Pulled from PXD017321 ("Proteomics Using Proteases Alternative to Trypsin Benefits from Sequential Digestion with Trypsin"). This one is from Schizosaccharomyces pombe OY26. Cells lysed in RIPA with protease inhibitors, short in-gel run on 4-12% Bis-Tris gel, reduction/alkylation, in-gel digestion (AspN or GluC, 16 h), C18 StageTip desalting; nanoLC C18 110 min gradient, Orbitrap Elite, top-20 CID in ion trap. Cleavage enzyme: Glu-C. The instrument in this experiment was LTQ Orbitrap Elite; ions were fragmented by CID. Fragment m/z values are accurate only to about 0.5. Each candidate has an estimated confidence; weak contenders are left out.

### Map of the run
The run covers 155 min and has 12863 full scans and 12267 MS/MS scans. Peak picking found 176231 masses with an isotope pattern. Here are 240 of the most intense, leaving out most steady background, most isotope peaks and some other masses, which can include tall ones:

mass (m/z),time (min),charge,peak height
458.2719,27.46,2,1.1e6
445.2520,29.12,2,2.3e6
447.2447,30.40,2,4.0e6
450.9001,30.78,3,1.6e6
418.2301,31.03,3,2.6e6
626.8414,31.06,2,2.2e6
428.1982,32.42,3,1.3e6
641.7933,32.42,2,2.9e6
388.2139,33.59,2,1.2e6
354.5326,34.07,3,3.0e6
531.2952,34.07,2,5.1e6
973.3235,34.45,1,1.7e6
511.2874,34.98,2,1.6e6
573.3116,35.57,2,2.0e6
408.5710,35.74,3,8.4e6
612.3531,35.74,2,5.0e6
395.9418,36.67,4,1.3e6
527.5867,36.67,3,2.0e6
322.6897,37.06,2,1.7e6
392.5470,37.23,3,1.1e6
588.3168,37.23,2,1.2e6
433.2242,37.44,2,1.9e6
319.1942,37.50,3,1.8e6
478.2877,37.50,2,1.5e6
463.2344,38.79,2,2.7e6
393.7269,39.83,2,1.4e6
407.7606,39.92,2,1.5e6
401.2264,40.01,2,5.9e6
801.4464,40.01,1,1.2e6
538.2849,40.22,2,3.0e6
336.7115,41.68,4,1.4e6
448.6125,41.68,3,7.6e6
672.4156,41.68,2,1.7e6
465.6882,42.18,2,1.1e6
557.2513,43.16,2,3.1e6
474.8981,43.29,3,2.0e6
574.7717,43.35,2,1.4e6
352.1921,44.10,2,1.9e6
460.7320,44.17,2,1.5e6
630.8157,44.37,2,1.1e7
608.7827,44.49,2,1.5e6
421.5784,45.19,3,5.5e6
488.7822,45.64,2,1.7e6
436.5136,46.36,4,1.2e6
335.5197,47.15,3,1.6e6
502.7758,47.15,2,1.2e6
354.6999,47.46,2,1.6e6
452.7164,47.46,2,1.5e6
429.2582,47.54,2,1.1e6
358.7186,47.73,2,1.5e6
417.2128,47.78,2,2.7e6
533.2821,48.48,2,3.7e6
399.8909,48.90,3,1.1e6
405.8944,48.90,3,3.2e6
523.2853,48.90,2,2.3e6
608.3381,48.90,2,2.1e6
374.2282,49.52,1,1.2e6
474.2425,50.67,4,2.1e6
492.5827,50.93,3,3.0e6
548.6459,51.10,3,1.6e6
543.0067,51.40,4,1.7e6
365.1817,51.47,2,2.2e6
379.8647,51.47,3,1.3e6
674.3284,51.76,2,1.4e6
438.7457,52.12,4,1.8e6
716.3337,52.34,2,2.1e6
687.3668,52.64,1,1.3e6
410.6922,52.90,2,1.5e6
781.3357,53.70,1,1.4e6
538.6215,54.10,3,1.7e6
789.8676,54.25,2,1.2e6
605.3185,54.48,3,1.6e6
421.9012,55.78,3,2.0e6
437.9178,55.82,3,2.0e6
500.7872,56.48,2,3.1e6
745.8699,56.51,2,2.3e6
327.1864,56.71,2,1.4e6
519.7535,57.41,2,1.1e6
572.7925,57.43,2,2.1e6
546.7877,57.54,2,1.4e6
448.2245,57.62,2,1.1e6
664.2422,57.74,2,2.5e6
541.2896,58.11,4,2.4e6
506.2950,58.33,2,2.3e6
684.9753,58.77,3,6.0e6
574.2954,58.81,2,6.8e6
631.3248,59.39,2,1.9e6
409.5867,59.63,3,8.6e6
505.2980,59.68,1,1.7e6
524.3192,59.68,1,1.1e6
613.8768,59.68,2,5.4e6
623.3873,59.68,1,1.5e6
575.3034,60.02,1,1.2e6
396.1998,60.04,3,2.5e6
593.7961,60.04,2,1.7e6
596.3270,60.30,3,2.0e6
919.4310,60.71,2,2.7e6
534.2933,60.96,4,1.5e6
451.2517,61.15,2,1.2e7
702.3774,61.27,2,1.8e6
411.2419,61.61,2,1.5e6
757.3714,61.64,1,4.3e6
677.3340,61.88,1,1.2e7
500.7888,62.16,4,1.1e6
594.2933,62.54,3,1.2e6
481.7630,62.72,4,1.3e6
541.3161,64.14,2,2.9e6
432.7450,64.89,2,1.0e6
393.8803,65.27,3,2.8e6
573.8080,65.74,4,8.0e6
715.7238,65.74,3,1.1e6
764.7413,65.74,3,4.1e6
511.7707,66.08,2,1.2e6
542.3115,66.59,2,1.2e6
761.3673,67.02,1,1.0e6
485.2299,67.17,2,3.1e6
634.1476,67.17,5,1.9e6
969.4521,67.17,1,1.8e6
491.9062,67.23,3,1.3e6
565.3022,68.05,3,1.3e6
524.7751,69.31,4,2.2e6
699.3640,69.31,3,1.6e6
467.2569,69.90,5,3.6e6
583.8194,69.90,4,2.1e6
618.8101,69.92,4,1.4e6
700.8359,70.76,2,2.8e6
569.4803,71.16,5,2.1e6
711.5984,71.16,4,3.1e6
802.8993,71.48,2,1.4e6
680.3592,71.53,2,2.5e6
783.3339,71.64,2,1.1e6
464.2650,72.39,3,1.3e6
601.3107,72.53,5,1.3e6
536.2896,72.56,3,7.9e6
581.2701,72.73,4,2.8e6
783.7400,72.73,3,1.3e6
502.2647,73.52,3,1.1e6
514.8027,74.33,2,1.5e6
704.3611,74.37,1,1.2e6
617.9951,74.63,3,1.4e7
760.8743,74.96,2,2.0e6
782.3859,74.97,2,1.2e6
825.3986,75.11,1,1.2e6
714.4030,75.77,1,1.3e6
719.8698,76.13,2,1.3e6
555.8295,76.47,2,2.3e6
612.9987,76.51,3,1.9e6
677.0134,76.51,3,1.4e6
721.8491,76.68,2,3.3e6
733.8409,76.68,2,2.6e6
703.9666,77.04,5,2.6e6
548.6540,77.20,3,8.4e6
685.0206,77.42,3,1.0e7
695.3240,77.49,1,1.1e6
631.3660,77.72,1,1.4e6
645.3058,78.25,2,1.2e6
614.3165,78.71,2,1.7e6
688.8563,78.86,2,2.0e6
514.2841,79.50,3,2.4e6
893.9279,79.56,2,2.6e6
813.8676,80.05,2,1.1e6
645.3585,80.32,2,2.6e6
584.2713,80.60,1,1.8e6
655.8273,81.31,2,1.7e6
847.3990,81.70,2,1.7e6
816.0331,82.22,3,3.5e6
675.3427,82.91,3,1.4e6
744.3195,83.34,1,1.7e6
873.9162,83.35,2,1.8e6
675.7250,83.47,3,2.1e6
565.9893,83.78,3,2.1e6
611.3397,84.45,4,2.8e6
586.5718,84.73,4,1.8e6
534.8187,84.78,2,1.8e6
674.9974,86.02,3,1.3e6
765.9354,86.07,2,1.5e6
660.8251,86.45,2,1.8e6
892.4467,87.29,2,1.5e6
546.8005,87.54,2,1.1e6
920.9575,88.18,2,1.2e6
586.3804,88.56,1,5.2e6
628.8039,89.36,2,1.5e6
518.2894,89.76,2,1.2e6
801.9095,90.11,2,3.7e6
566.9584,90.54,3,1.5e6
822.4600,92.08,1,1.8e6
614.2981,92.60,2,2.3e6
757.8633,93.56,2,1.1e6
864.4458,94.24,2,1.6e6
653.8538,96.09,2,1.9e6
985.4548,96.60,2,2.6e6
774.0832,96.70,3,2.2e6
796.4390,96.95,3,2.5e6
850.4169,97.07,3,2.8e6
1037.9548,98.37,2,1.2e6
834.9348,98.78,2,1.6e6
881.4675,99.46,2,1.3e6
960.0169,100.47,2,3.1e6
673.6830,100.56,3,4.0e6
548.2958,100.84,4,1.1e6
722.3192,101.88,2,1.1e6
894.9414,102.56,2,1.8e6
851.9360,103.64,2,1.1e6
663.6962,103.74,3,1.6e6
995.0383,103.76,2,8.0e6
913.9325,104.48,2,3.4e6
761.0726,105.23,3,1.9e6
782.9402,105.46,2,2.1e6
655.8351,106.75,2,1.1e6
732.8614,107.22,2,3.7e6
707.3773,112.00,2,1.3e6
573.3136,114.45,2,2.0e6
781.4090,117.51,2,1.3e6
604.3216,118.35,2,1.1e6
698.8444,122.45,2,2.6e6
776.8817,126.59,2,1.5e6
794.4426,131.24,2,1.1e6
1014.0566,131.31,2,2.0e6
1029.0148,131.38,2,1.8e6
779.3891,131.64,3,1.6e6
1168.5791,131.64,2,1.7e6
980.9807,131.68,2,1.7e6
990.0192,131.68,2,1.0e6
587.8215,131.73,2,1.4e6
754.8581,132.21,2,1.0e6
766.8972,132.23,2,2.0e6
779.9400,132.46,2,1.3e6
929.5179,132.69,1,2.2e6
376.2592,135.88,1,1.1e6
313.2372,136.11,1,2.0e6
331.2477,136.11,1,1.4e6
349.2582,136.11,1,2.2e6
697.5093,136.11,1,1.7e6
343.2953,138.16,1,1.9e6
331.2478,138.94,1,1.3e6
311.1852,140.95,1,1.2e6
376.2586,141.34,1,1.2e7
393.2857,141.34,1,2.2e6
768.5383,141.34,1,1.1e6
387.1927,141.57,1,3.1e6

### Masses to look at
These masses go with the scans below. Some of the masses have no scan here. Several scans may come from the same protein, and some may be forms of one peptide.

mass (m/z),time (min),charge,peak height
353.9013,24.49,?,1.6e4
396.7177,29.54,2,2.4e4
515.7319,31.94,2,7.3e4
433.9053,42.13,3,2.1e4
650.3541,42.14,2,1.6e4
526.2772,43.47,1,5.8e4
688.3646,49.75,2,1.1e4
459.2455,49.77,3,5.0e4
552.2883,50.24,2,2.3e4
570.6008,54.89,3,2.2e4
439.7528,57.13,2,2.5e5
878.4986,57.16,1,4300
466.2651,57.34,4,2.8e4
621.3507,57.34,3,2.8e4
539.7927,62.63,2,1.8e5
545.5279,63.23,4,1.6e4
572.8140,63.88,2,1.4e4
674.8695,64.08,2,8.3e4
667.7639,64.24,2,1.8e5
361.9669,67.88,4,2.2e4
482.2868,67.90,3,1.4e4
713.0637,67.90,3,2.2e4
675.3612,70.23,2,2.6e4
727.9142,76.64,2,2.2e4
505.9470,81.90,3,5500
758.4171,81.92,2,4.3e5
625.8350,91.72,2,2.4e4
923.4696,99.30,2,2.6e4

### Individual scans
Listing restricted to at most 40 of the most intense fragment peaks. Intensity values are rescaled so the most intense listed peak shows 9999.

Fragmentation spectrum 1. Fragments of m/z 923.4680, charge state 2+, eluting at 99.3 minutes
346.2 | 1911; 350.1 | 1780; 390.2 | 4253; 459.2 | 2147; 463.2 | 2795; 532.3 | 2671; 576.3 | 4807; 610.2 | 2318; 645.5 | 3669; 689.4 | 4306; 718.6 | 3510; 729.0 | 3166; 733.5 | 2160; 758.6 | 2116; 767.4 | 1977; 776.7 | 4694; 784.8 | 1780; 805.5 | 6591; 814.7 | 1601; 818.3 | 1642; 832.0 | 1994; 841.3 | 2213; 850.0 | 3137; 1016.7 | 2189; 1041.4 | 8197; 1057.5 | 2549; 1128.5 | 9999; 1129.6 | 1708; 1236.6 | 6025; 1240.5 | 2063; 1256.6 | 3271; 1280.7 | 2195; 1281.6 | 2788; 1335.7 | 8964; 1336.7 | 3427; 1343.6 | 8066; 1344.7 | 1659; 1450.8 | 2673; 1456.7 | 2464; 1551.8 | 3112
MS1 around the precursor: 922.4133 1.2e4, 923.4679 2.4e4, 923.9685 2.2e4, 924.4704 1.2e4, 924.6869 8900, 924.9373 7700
Potential peptides:
1. LYLLSKSPNGYVDTFE | 99%
Protein: Probable isocitrate dehydrogenase [NADP], mitochondrial (idp1, O14254)
Fragment annotation: 390.2 [b3] | 610.2 [y5] | 718.6 [b6] | 729.0 [y13++] | 805.5 [b7] | 850.0 [b15++] | 1016.7 [b9] | 1041.4 [y9] | 1128.5 [y10] | 1129.6 [y10 isotope] | 1236.6 [b11] | 1256.6 [y11] | 1335.7 [b12] | 1336.7 [b12 isotope] | 1343.6 [y12] | 1344.7 [y12 isotope] | 1450.8 [b13] | 1456.7 [y13] | 1551.8 [b14]

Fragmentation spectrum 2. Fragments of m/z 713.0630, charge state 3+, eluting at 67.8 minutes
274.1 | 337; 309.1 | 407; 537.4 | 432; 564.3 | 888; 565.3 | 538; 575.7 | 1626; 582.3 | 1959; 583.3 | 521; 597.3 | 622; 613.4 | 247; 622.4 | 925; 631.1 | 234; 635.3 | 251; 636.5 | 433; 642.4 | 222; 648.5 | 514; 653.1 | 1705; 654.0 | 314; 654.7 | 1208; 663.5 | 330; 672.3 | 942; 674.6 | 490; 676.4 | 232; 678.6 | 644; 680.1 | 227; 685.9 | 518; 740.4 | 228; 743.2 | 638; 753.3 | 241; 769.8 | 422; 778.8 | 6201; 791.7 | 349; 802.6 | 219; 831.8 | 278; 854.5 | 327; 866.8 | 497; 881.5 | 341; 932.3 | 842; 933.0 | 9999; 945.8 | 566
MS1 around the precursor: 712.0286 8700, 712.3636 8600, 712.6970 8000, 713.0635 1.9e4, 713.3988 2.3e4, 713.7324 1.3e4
Potential peptides:
1. FSKVKGAIIQAQAAAAPPNPAS | 90%
Protein: Probable prefoldin subunit 6 (SPAC3A11.13, O14450)
Fragment annotation: 274.1 [y3] | 564.3 [y6-H2O] | 582.3 [y6] | 583.3 [y6 isotope] | 622.4 [b19+++] | 653.1 [y7] | 654.0 [y7 isotope] | 654.7 [b20+++] | 672.3 [b13++ or b21-H2O+++] | 743.2 [b15++] | 778.8 [b16++] | 933.0 [b19++]

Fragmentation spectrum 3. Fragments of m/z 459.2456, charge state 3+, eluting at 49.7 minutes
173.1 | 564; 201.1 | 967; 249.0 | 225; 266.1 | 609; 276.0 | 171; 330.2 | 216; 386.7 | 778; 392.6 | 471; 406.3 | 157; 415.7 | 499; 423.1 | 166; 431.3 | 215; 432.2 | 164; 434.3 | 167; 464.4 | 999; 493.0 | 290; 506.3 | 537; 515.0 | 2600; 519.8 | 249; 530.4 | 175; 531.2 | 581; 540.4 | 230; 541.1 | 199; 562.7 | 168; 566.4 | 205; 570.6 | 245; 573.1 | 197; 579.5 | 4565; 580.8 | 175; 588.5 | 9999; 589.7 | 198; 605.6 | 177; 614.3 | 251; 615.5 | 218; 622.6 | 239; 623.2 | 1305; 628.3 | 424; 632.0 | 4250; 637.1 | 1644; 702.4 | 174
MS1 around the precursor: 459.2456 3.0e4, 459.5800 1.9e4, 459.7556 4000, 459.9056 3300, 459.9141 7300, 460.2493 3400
Potential peptides:
1. LSFTPKGNPSAKE | 99%
Protein: Probable isocitrate dehydrogenase [NADP], mitochondrial (idp1, O14254)
Fragment annotation: 173.1 [a2] | 201.1 [b2] | 266.1 [y5++] | 431.3 [b4-H2O] | 464.4 [y9++] | 515.0 [y10++] | 531.2 [y5] | 579.5 [y11-H2O++] | 588.5 [y11++] | 623.2 [y12-H2O++ or y12-NH3++] | 632.0 [y12++] | 702.4 [y7]

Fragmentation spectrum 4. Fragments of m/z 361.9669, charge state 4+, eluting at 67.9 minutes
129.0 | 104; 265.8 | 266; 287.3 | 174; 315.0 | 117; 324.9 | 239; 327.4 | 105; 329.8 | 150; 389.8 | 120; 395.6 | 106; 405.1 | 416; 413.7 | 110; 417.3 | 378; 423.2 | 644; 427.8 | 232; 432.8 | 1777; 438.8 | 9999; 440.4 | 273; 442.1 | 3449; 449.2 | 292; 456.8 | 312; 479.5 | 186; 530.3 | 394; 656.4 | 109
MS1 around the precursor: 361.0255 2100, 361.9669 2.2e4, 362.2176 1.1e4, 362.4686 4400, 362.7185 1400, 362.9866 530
Potential peptides:
1. MTRVIWKIIRE | 99%
Protein: Probable isocitrate dehydrogenase [NADP], mitochondrial (idp1, O14254)
Fragment annotation: 265.8 [y4++] | 405.1 [y9+++] | 417.3 [y3] | 423.2 [y6++] | 432.8 [y10-H2O+++] | 438.8 [y10+++] | 530.3 [y4]

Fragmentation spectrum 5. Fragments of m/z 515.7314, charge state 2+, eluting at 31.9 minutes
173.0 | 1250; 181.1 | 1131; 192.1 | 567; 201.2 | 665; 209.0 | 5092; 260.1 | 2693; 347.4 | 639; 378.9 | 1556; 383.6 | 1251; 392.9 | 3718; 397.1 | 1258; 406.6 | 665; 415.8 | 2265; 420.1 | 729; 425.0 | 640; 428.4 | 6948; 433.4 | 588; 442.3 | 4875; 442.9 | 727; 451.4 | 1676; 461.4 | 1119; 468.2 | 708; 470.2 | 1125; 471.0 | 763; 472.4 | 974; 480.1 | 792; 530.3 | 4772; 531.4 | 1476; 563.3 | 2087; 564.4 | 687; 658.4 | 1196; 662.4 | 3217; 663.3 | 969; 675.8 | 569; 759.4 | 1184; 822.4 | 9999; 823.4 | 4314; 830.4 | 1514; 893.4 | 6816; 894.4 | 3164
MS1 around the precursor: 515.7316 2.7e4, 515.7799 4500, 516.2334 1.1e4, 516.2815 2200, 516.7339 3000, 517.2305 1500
Potential peptides:
1. HAC[Carbamidomethyl]VRC[Carbamidomethyl]VE | 99%
Protein: Probable isocitrate dehydrogenase [NADP], mitochondrial (idp1, O14254)
Fragment annotation: 181.1 [a2] | 192.1 [b2-NH3] | 209.0 [b2] | 392.9 [b6++] | 442.3 [b7++] | 468.2 [b4] | 563.3 [y4] | 564.4 [y4 isotope] | 662.4 [y5] | 663.3 [y5 isotope] | 822.4 [y6] | 823.4 [y6 isotope] | 893.4 [y7] | 894.4 [y7 isotope]

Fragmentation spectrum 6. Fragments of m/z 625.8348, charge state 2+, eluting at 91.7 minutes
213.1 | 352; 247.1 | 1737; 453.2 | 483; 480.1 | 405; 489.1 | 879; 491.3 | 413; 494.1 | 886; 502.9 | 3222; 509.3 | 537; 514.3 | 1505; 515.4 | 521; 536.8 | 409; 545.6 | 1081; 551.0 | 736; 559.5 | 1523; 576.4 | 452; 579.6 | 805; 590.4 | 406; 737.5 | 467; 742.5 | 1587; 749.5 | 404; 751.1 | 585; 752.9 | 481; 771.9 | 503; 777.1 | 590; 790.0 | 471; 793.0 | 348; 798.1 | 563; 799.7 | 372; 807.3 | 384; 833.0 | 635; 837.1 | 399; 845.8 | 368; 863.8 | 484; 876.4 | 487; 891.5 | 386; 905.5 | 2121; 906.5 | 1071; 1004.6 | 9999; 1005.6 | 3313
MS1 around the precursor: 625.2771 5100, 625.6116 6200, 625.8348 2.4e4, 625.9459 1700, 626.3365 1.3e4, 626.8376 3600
Potential peptides: unidentified

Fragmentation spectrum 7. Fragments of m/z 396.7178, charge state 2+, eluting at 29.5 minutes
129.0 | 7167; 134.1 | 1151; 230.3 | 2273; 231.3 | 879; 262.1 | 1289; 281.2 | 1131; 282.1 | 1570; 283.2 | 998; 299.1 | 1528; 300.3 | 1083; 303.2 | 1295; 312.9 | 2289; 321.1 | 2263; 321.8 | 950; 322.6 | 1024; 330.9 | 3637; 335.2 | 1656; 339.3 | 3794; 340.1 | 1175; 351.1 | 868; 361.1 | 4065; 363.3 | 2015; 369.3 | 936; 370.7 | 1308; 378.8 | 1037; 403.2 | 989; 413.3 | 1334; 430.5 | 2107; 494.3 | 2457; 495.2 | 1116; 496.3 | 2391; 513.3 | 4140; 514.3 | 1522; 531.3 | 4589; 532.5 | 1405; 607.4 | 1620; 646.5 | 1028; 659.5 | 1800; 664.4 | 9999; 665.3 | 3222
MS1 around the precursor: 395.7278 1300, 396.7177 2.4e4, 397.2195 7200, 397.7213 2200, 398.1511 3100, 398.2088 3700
Potential peptides:
1. KGIMTKD | 99%
Protein: Probable isocitrate dehydrogenase [NADP], mitochondrial (idp1, O14254)
Fragment annotation: 134.1 [y1] | 262.1 [y2] | 281.2 [b3-H2O] | 299.1 [b3] | 363.3 [y3] | 413.3 [b4-NH3] | 494.3 [y4] | 513.3 [b5-H2O] | 531.3 [b5] | 532.5 [b5 isotope] | 607.4 [y5] | 659.5 [b6] | 664.4 [y6] | 665.3 [y6 isotope]

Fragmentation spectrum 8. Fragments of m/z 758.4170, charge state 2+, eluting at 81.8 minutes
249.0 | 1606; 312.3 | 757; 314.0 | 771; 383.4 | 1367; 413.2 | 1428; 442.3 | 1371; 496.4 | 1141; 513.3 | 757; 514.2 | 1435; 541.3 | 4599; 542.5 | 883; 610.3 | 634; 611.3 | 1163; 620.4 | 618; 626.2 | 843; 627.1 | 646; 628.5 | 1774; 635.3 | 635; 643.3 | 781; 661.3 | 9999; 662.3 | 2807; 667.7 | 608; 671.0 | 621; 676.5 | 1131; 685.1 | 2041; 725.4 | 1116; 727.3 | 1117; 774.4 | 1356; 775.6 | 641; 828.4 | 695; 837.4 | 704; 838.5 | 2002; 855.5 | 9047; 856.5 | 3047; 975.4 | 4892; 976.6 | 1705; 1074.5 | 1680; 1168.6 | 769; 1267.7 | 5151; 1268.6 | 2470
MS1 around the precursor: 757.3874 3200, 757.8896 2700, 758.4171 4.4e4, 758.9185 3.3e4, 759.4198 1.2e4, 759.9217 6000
Potential peptides:
1. SKIIVSNLPTDVTE | 99%
Protein: mRNA export protein mlo3 (mlo3, Q09330)
Fragment annotation: 249.0 [y2] | 312.3 [b3-NH3] | 442.3 [b4] | 513.3 [a5] | 541.3 [b5] | 542.5 [b5 isotope] | 610.3 [b6-H2O] | 611.3 [b6-NH3] | 628.5 [b6] | 643.3 [y6-H2O] | 661.3 [y6] | 662.3 [y6 isotope] | 685.1 [b13++] | 725.4 [b7-NH3] | 774.4 [y7] | 775.6 [y7 isotope] | 837.4 [b8-H2O] | 838.5 [b8-NH3] | 855.5 [b8] | 856.5 [b8 isotope] | 975.4 [y9] | 976.6 [y9 isotope] | 1074.5 [y10] | 1168.6 [b11] | 1267.7 [b12] | 1268.6 [b12 isotope]

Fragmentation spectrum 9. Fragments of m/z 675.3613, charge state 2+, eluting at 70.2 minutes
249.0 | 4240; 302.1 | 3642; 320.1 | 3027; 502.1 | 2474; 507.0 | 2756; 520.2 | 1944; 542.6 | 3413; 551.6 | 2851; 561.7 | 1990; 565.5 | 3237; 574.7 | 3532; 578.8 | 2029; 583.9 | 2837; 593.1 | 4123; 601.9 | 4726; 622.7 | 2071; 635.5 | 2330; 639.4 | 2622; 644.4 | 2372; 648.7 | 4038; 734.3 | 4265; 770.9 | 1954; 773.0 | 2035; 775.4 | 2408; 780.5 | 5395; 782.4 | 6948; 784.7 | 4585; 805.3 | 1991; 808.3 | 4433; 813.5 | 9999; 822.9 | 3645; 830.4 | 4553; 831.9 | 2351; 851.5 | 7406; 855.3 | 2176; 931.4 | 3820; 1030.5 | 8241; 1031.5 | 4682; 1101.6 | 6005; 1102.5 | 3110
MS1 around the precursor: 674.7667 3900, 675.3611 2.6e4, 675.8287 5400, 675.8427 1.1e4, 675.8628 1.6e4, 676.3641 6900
Potential peptides:
1. TTTLKN[Deamidated]GLTVATE | 90%
Protein: Probable mitochondrial-processing peptidase subunit beta (qcr1, Q9P7X1)
Fragment annotation: 249.0 [y2] | 320.1 [y3] | 502.1 [y5-H2O] | 520.2 [y5] | 601.9 [b12++] | 805.3 [y8] | 830.4 [b8] | 931.4 [b9] | 1030.5 [b10] | 1031.5 [b10 isotope] | 1101.6 [b11] | 1102.5 [b11 isotope]

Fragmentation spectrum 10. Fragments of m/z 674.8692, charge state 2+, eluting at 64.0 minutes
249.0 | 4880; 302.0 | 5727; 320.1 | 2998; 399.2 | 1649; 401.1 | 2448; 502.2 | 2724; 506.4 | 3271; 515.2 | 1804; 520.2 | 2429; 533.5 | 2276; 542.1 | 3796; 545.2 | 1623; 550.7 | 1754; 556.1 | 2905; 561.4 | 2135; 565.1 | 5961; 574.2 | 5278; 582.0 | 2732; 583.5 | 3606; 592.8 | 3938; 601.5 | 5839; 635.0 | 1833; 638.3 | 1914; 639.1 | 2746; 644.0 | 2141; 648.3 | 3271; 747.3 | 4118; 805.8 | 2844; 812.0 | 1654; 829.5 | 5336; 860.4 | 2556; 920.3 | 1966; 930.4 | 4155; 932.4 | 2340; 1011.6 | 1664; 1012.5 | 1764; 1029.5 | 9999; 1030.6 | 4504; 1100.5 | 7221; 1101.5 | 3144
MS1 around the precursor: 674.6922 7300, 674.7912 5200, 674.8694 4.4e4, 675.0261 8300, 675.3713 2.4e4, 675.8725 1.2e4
Against scan 9, the neutral mass is about 0.98 Da lighter. Shared peaks include that scan's b12++, y2, y3 and y5.
Potential peptides:
1. TTTLKNGLTVATE | 99%
Protein: Probable mitochondrial-processing peptidase subunit beta (qcr1, Q9P7X1)
Fragment annotation: 249.0 [y2] | 302.0 [y3-H2O] | 320.1 [y3] | 399.2 [b4-H2O] | 401.1 [y4-H2O] | 502.2 [y5-H2O] | 515.2 [b10++] | 520.2 [y5] | 545.2 [b5] | 601.5 [b12++] | 829.5 [b8] | 930.4 [b9] | 932.4 [y9] | 1011.6 [b10-H2O] | 1012.5 [b10-NH3] | 1029.5 [b10] | 1030.6 [b10 isotope] | 1100.5 [b11] | 1101.5 [b11 isotope]

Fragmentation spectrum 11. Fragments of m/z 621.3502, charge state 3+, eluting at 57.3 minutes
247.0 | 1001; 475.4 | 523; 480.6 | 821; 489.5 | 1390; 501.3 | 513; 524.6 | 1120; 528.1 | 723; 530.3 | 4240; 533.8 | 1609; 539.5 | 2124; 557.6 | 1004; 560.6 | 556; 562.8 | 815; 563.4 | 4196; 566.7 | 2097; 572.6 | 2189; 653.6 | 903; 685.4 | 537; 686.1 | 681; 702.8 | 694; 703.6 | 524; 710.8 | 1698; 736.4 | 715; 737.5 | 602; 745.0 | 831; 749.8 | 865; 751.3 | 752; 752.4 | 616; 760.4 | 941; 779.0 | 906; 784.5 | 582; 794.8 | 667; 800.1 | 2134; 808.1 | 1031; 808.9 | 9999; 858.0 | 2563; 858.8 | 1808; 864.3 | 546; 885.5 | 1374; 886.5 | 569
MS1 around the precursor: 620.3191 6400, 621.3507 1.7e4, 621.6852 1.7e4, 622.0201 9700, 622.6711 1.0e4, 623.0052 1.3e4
Potential peptides:
1. ASSKSFQKITVKNPVVE | 99%
Protein: Probable isocitrate dehydrogenase [NADP], mitochondrial (idp1, O14254)
Fragment annotation: 247.0 [y2] | 480.6 [b9-H2O++] | 489.5 [b9++] | 572.6 [b16+++] | 653.6 [b12++] | 685.4 [y6] | 710.8 [b13++] | 736.4 [b7] | 745.0 [y13++] | 784.5 [y7] | 808.9 [y14++ or b15++] | 858.0 [b16++] | 864.3 [b8] | 885.5 [y8] | 886.5 [y8 isotope]

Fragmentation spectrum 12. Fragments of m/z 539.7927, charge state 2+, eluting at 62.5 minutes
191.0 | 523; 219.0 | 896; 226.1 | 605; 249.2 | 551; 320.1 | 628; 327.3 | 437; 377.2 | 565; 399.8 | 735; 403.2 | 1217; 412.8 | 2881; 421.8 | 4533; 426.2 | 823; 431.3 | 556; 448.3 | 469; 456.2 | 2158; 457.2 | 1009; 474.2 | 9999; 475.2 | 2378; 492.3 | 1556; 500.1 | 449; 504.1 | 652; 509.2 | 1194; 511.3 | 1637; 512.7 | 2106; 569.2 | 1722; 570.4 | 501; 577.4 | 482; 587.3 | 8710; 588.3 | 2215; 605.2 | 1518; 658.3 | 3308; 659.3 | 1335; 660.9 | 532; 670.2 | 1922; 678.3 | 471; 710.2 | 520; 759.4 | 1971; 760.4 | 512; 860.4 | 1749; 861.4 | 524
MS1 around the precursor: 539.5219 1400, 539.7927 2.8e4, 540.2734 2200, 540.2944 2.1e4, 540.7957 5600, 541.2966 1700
Potential peptides:
1. FATTALPKTE | 99%
Protein: Probable mitochondrial-processing peptidase subunit beta (qcr1, Q9P7X1)
Fragment annotation: 191.0 [a2] | 219.0 [b2] | 249.2 [y2] | 320.1 [b3] | 377.2 [y3] | 403.2 [b4-H2O] | 421.8 [y8-H2O++] | 456.2 [y4-H2O] | 474.2 [y4] | 475.2 [y4 isotope] | 492.3 [b5] | 569.2 [y5-H2O] | 570.4 [y5-H2O isotope] | 587.3 [y5] | 588.3 [y5 isotope] | 605.2 [b6] | 658.3 [y6] | 659.3 [y6 isotope] | 759.4 [y7] | 760.4 [y7 isotope] | 860.4 [y8] | 861.4 [y8 isotope]

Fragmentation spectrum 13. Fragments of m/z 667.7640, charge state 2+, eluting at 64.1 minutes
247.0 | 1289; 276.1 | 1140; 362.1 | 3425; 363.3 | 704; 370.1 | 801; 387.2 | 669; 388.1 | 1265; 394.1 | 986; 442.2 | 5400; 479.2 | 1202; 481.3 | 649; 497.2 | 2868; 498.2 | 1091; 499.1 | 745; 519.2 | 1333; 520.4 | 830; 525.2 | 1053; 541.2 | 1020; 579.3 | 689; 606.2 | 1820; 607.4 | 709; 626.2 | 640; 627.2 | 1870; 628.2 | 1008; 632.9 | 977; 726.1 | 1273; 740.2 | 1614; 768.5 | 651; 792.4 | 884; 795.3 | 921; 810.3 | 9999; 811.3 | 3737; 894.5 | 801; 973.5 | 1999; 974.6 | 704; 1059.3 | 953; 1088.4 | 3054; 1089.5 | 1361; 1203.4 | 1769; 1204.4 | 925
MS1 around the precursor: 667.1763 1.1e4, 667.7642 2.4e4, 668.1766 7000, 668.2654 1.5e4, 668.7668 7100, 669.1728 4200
Potential peptides:
1. MDDYFGSNEKE | 99%
Protein: mRNA export protein mlo3 (mlo3, Q09330)
Fragment annotation: 247.0 [b2] | 276.1 [y2] | 362.1 [b3] | 363.3 [b3 isotope] | 387.2 [y3-H2O] | 388.1 [y3-NH3] | 497.2 [a4] | 519.2 [y4] | 525.2 [b4] | 606.2 [y5] | 607.4 [y5 isotope] | 792.4 [y7-H2O] | 810.3 [y7] | 811.3 [y7 isotope] | 973.5 [y8] | 974.6 [y8 isotope] | 1059.3 [b9] | 1088.4 [y9] | 1089.5 [y9 isotope] | 1203.4 [y10] | 1204.4 [y10 isotope]

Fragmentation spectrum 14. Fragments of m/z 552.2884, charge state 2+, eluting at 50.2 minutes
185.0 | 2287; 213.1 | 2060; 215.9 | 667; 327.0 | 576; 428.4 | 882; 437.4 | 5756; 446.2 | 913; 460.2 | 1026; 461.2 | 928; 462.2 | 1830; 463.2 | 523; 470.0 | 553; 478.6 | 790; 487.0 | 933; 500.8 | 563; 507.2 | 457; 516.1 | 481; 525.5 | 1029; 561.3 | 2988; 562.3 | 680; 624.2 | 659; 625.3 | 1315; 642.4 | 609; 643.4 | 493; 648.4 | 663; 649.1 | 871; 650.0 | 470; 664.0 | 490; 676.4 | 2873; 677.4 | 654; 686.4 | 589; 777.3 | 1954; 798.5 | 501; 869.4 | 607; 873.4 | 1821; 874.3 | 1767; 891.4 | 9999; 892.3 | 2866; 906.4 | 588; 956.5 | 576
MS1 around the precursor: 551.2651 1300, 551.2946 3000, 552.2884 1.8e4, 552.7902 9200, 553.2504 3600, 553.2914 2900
Potential peptides:
1. LVNTDVRASE | 99%
Protein: Phosphoacetylglucosamine mutase 1 (SPAC13C5.05c, Q09687)
Fragment annotation: 185.0 [a2] | 213.1 [b2] | 327.0 [b3] | 428.4 [b4] | 437.4 [y8-H2O++] | 446.2 [y8++] | 462.2 [y4] | 463.2 [y4 isotope] | 487.0 [y9-H2O++] | 561.3 [y5] | 562.3 [y5 isotope] | 624.2 [b6-H2O] | 625.3 [b6-NH3] | 642.4 [b6] | 676.4 [y6] | 677.4 [y6 isotope] | 777.3 [y7] | 798.5 [b7] | 869.4 [b8] | 873.4 [y8-H2O] | 891.4 [y8] | 892.3 [y8 isotope] | 956.5 [b9]

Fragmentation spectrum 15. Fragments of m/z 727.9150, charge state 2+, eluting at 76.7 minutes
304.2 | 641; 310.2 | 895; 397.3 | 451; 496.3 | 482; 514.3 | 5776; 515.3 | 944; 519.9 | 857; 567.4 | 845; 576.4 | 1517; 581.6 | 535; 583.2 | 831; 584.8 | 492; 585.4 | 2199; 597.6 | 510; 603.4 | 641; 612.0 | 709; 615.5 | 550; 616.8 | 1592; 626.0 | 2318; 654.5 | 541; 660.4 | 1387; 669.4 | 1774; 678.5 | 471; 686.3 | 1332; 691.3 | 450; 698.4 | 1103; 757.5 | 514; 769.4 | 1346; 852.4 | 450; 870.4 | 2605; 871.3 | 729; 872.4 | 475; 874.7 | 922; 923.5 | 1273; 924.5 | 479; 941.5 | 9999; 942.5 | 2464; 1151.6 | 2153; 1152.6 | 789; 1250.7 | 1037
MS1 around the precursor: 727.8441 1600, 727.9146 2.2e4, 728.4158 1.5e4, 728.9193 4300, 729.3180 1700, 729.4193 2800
Potential peptides:
1. ALAKAQDATAPIVSV | 99%
Protein: mRNA export protein 33 (mep33, Q9USV4)
Fragment annotation: 304.2 [y3] | 496.3 [y5-H2O] | 514.3 [y5] | 515.3 [y5 isotope] | 519.9 [b11++] | 567.4 [b12-H2O++ or y6-H2O] | 576.4 [b12++] | 583.2 [b6] | 585.4 [y6] | 626.0 [b13++] | 669.4 [b14++] | 686.3 [y7] | 698.4 [b7] | 757.5 [y8] | 769.4 [b8] | 852.4 [b9-H2O] | 870.4 [b9] | 871.3 [b9 isotope] | 923.5 [b10-H2O] | 941.5 [b10] | 942.5 [b10 isotope] | 1151.6 [b12] | 1152.6 [b12 isotope] | 1250.7 [b13]

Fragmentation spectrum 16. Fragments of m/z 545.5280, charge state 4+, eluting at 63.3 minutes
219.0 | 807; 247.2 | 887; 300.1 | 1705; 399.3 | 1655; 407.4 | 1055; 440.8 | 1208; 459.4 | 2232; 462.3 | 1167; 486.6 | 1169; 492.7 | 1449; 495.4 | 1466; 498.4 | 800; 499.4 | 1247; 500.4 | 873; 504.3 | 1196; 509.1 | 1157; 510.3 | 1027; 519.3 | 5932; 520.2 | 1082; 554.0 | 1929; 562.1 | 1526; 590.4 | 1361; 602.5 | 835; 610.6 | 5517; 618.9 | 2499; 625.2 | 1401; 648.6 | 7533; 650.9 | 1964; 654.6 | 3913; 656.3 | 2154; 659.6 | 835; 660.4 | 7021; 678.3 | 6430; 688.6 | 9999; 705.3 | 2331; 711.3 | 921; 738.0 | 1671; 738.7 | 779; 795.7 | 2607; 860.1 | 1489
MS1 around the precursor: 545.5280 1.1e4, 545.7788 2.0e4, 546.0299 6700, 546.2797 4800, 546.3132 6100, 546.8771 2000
Potential peptides:
1. HHPYAQTATVLVGVDAGSRAE | 99%
Protein: Probable mitochondrial-processing peptidase subunit beta (qcr1, Q9P7X1)
Fragment annotation: 219.0 [y2] | 247.2 [a2] | 407.4 [b11+++] | 459.4 [b13+++] | 462.3 [y4] | 504.3 [b9++] | 519.3 [y5] | 520.2 [y5 isotope] | 554.0 [b10++] | 590.4 [y6] | 610.6 [b11++] | 654.6 [b19+++] | 678.3 [b20+++] | 688.6 [b13++] | 705.3 [y7] | 738.0 [b14++] | 795.7 [b15++]

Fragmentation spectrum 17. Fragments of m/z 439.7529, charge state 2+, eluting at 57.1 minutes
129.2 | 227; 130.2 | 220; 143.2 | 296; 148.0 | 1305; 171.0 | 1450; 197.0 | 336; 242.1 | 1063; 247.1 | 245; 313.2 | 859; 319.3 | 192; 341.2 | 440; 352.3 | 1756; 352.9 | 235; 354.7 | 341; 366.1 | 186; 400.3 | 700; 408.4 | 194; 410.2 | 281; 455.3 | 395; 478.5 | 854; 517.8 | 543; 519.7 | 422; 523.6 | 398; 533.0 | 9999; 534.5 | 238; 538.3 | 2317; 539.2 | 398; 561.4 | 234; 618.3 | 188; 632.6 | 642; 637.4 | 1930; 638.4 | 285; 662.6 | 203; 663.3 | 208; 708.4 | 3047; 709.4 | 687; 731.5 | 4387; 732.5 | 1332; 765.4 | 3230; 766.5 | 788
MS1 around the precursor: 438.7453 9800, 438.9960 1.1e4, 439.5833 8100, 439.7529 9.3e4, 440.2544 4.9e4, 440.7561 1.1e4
Potential peptides:
1. LGAVKYVE | 99%
Protein: Cell division control protein 42 homolog (cdc42, Q01112)
Fragment annotation: 143.2 [a2] | 148.0 [y1] | 171.0 [b2] | 242.1 [b3] | 247.1 [y2] | 313.2 [a4] | 341.2 [b4] | 354.7 [y6++] | 410.2 [y3] | 538.3 [y4] | 539.2 [y4 isotope] | 637.4 [y5] | 638.4 [y5 isotope] | 708.4 [y6] | 709.4 [y6 isotope] | 731.5 [b7] | 732.5 [b7 isotope] | 765.4 [y7] | 766.5 [y7 isotope]

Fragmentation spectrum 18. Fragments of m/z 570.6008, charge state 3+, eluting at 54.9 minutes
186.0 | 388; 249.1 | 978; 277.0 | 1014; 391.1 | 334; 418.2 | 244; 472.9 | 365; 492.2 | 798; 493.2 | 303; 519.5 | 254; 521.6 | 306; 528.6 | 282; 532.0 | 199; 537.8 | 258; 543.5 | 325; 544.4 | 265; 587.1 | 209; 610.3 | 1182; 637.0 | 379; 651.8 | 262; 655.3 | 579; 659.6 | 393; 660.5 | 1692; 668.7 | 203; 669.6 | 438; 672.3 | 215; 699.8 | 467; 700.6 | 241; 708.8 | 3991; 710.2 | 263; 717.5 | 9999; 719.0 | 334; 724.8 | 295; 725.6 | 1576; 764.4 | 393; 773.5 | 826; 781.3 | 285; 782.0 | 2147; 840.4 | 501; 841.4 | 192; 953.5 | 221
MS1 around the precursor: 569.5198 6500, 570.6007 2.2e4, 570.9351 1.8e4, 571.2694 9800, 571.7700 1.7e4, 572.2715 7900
Potential peptides:
1. FENTGAHLNAYTSRE | 99%
Protein: Probable mitochondrial-processing peptidase subunit beta (qcr1, Q9P7X1)
Fragment annotation: 249.1 [a2] | 277.0 [b2] | 655.3 [y5] | 660.5 [y12++ or b12++] | 708.8 [y13-H2O++ or y13-NH3++] | 717.5 [y13++] | 782.0 [y14++ or b14++] | 840.4 [y7] | 841.4 [y7 isotope] | 953.5 [y8]

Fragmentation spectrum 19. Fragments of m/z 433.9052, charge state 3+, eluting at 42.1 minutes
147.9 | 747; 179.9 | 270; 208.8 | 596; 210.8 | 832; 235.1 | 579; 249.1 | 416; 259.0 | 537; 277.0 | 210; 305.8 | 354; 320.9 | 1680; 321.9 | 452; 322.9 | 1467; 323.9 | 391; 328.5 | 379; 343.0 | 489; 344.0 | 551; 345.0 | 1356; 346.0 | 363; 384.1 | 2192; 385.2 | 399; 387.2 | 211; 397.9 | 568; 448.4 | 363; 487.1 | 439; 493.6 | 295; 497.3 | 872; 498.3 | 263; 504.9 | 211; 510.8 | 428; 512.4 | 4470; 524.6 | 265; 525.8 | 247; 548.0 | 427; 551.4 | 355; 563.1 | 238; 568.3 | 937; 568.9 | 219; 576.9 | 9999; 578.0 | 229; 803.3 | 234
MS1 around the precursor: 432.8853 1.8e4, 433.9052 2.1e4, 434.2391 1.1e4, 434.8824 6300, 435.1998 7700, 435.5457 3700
Potential peptides:
1. RQVILREQEE | 99%
Protein: Probable mitochondrial-processing peptidase subunit beta (qcr1, Q9P7X1)
Fragment annotation: 147.9 [y1] | 259.0 [y2-H2O] | 277.0 [y2] | 305.8 [b5++] | 384.1 [b3] | 385.2 [b3 isotope] | 448.4 [b7++] | 497.3 [b4] | 498.3 [b4 isotope] | 512.4 [b8++] | 568.3 [b9-NH3++ or b9-H2O++] | 576.9 [b9++] | 803.3 [y6]

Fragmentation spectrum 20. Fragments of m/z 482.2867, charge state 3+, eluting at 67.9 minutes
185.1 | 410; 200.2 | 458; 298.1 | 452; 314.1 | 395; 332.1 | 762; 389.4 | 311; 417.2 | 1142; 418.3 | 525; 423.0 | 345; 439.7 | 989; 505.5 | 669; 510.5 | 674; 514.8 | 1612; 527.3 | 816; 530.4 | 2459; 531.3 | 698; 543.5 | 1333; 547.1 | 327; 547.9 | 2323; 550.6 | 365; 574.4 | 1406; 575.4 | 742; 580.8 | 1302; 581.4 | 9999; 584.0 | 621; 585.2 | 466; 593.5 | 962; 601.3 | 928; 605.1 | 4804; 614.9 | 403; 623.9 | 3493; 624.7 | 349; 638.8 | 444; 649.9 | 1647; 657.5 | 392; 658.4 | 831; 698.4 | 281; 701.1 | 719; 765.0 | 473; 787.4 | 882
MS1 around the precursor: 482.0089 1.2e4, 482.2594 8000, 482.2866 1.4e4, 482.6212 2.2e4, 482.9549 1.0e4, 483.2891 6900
The same neutral mass as scan 4, at another charge and at about the same time. Recurring here: that scan's y3, y4 and y6++.
Potential peptides:
1. MTRVIWKIIRE | 99%
Protein: Probable isocitrate dehydrogenase [NADP], mitochondrial (idp1, O14254)
Fragment annotation: 417.2 [y3] | 423.0 [y6++] | 514.8 [b8++] | 530.4 [y4] | 531.3 [y4 isotope] | 601.3 [b5] | 657.5 [y10++] | 658.4 [y5] | 787.4 [b6]

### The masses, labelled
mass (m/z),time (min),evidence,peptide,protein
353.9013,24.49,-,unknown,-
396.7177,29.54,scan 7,KGIMTKD,idp1
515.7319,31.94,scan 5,HAC[Carbamidomethyl]VRC[Carbamidomethyl]VE,idp1
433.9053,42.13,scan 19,RQVILREQEE,qcr1
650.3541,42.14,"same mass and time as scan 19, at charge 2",RQVILREQEE,qcr1
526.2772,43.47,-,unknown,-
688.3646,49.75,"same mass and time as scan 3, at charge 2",LSFTPKGNPSAKE,idp1
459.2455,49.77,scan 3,LSFTPKGNPSAKE,idp1
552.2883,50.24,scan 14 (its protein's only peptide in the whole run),LVNTDVRASE,SPAC13C5.05c (rests on one peptide)
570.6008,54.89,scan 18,FENTGAHLNAYTSRE,qcr1
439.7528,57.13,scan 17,LGAVKYVE,cdc42
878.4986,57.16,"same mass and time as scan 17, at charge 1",LGAVKYVE,cdc42
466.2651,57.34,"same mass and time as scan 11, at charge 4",ASSKSFQKITVKNPVVE,idp1
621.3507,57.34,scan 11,ASSKSFQKITVKNPVVE,idp1
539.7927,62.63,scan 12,FATTALPKTE,qcr1
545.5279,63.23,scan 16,HHPYAQTATVLVGVDAGSRAE,qcr1
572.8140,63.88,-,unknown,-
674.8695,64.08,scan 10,TTTLKNGLTVATE,qcr1
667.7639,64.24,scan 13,MDDYFGSNEKE,mlo3
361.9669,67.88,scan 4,MTRVIWKIIRE,idp1
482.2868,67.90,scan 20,MTRVIWKIIRE,idp1
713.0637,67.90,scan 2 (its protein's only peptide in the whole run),FSKVKGAIIQAQAAAAPPNPAS,SPAC3A11.13 (rests on one peptide)
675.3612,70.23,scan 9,TTTLKN[Deamidated]GLTVATE,qcr1
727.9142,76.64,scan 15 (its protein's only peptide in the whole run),ALAKAQDATAPIVSV,mep33 (rests on one peptide)
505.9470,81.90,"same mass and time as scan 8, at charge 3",SKIIVSNLPTDVTE,mlo3
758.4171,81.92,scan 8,SKIIVSNLPTDVTE,mlo3
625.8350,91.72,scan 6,unknown,-
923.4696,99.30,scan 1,LYLLSKSPNGYVDTFE,idp1

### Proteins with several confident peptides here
- Scans 1, 3, 4, 5, 7, 11 and 20: 6 peptides of Probable isocitrate dehydrogenase [NADP], mitochondrial (idp1, O14254). These scans cover residues 27-43, 49-59, 185-197 and 392-422 of its 439 residues.
- Scans 8 and 13: 2 peptides of mRNA export protein mlo3 (mlo3, Q09330). These scans cover residues 55-68 and 189-199 of its 199 residues.
- Scans 9, 10, 12, 16, 18 and 19: 5 peptides of Probable mitochondrial-processing peptidase subunit beta (qcr1, Q9P7X1). These scans cover residues 14-57, 88-102 and 140-149 of its 457 residues.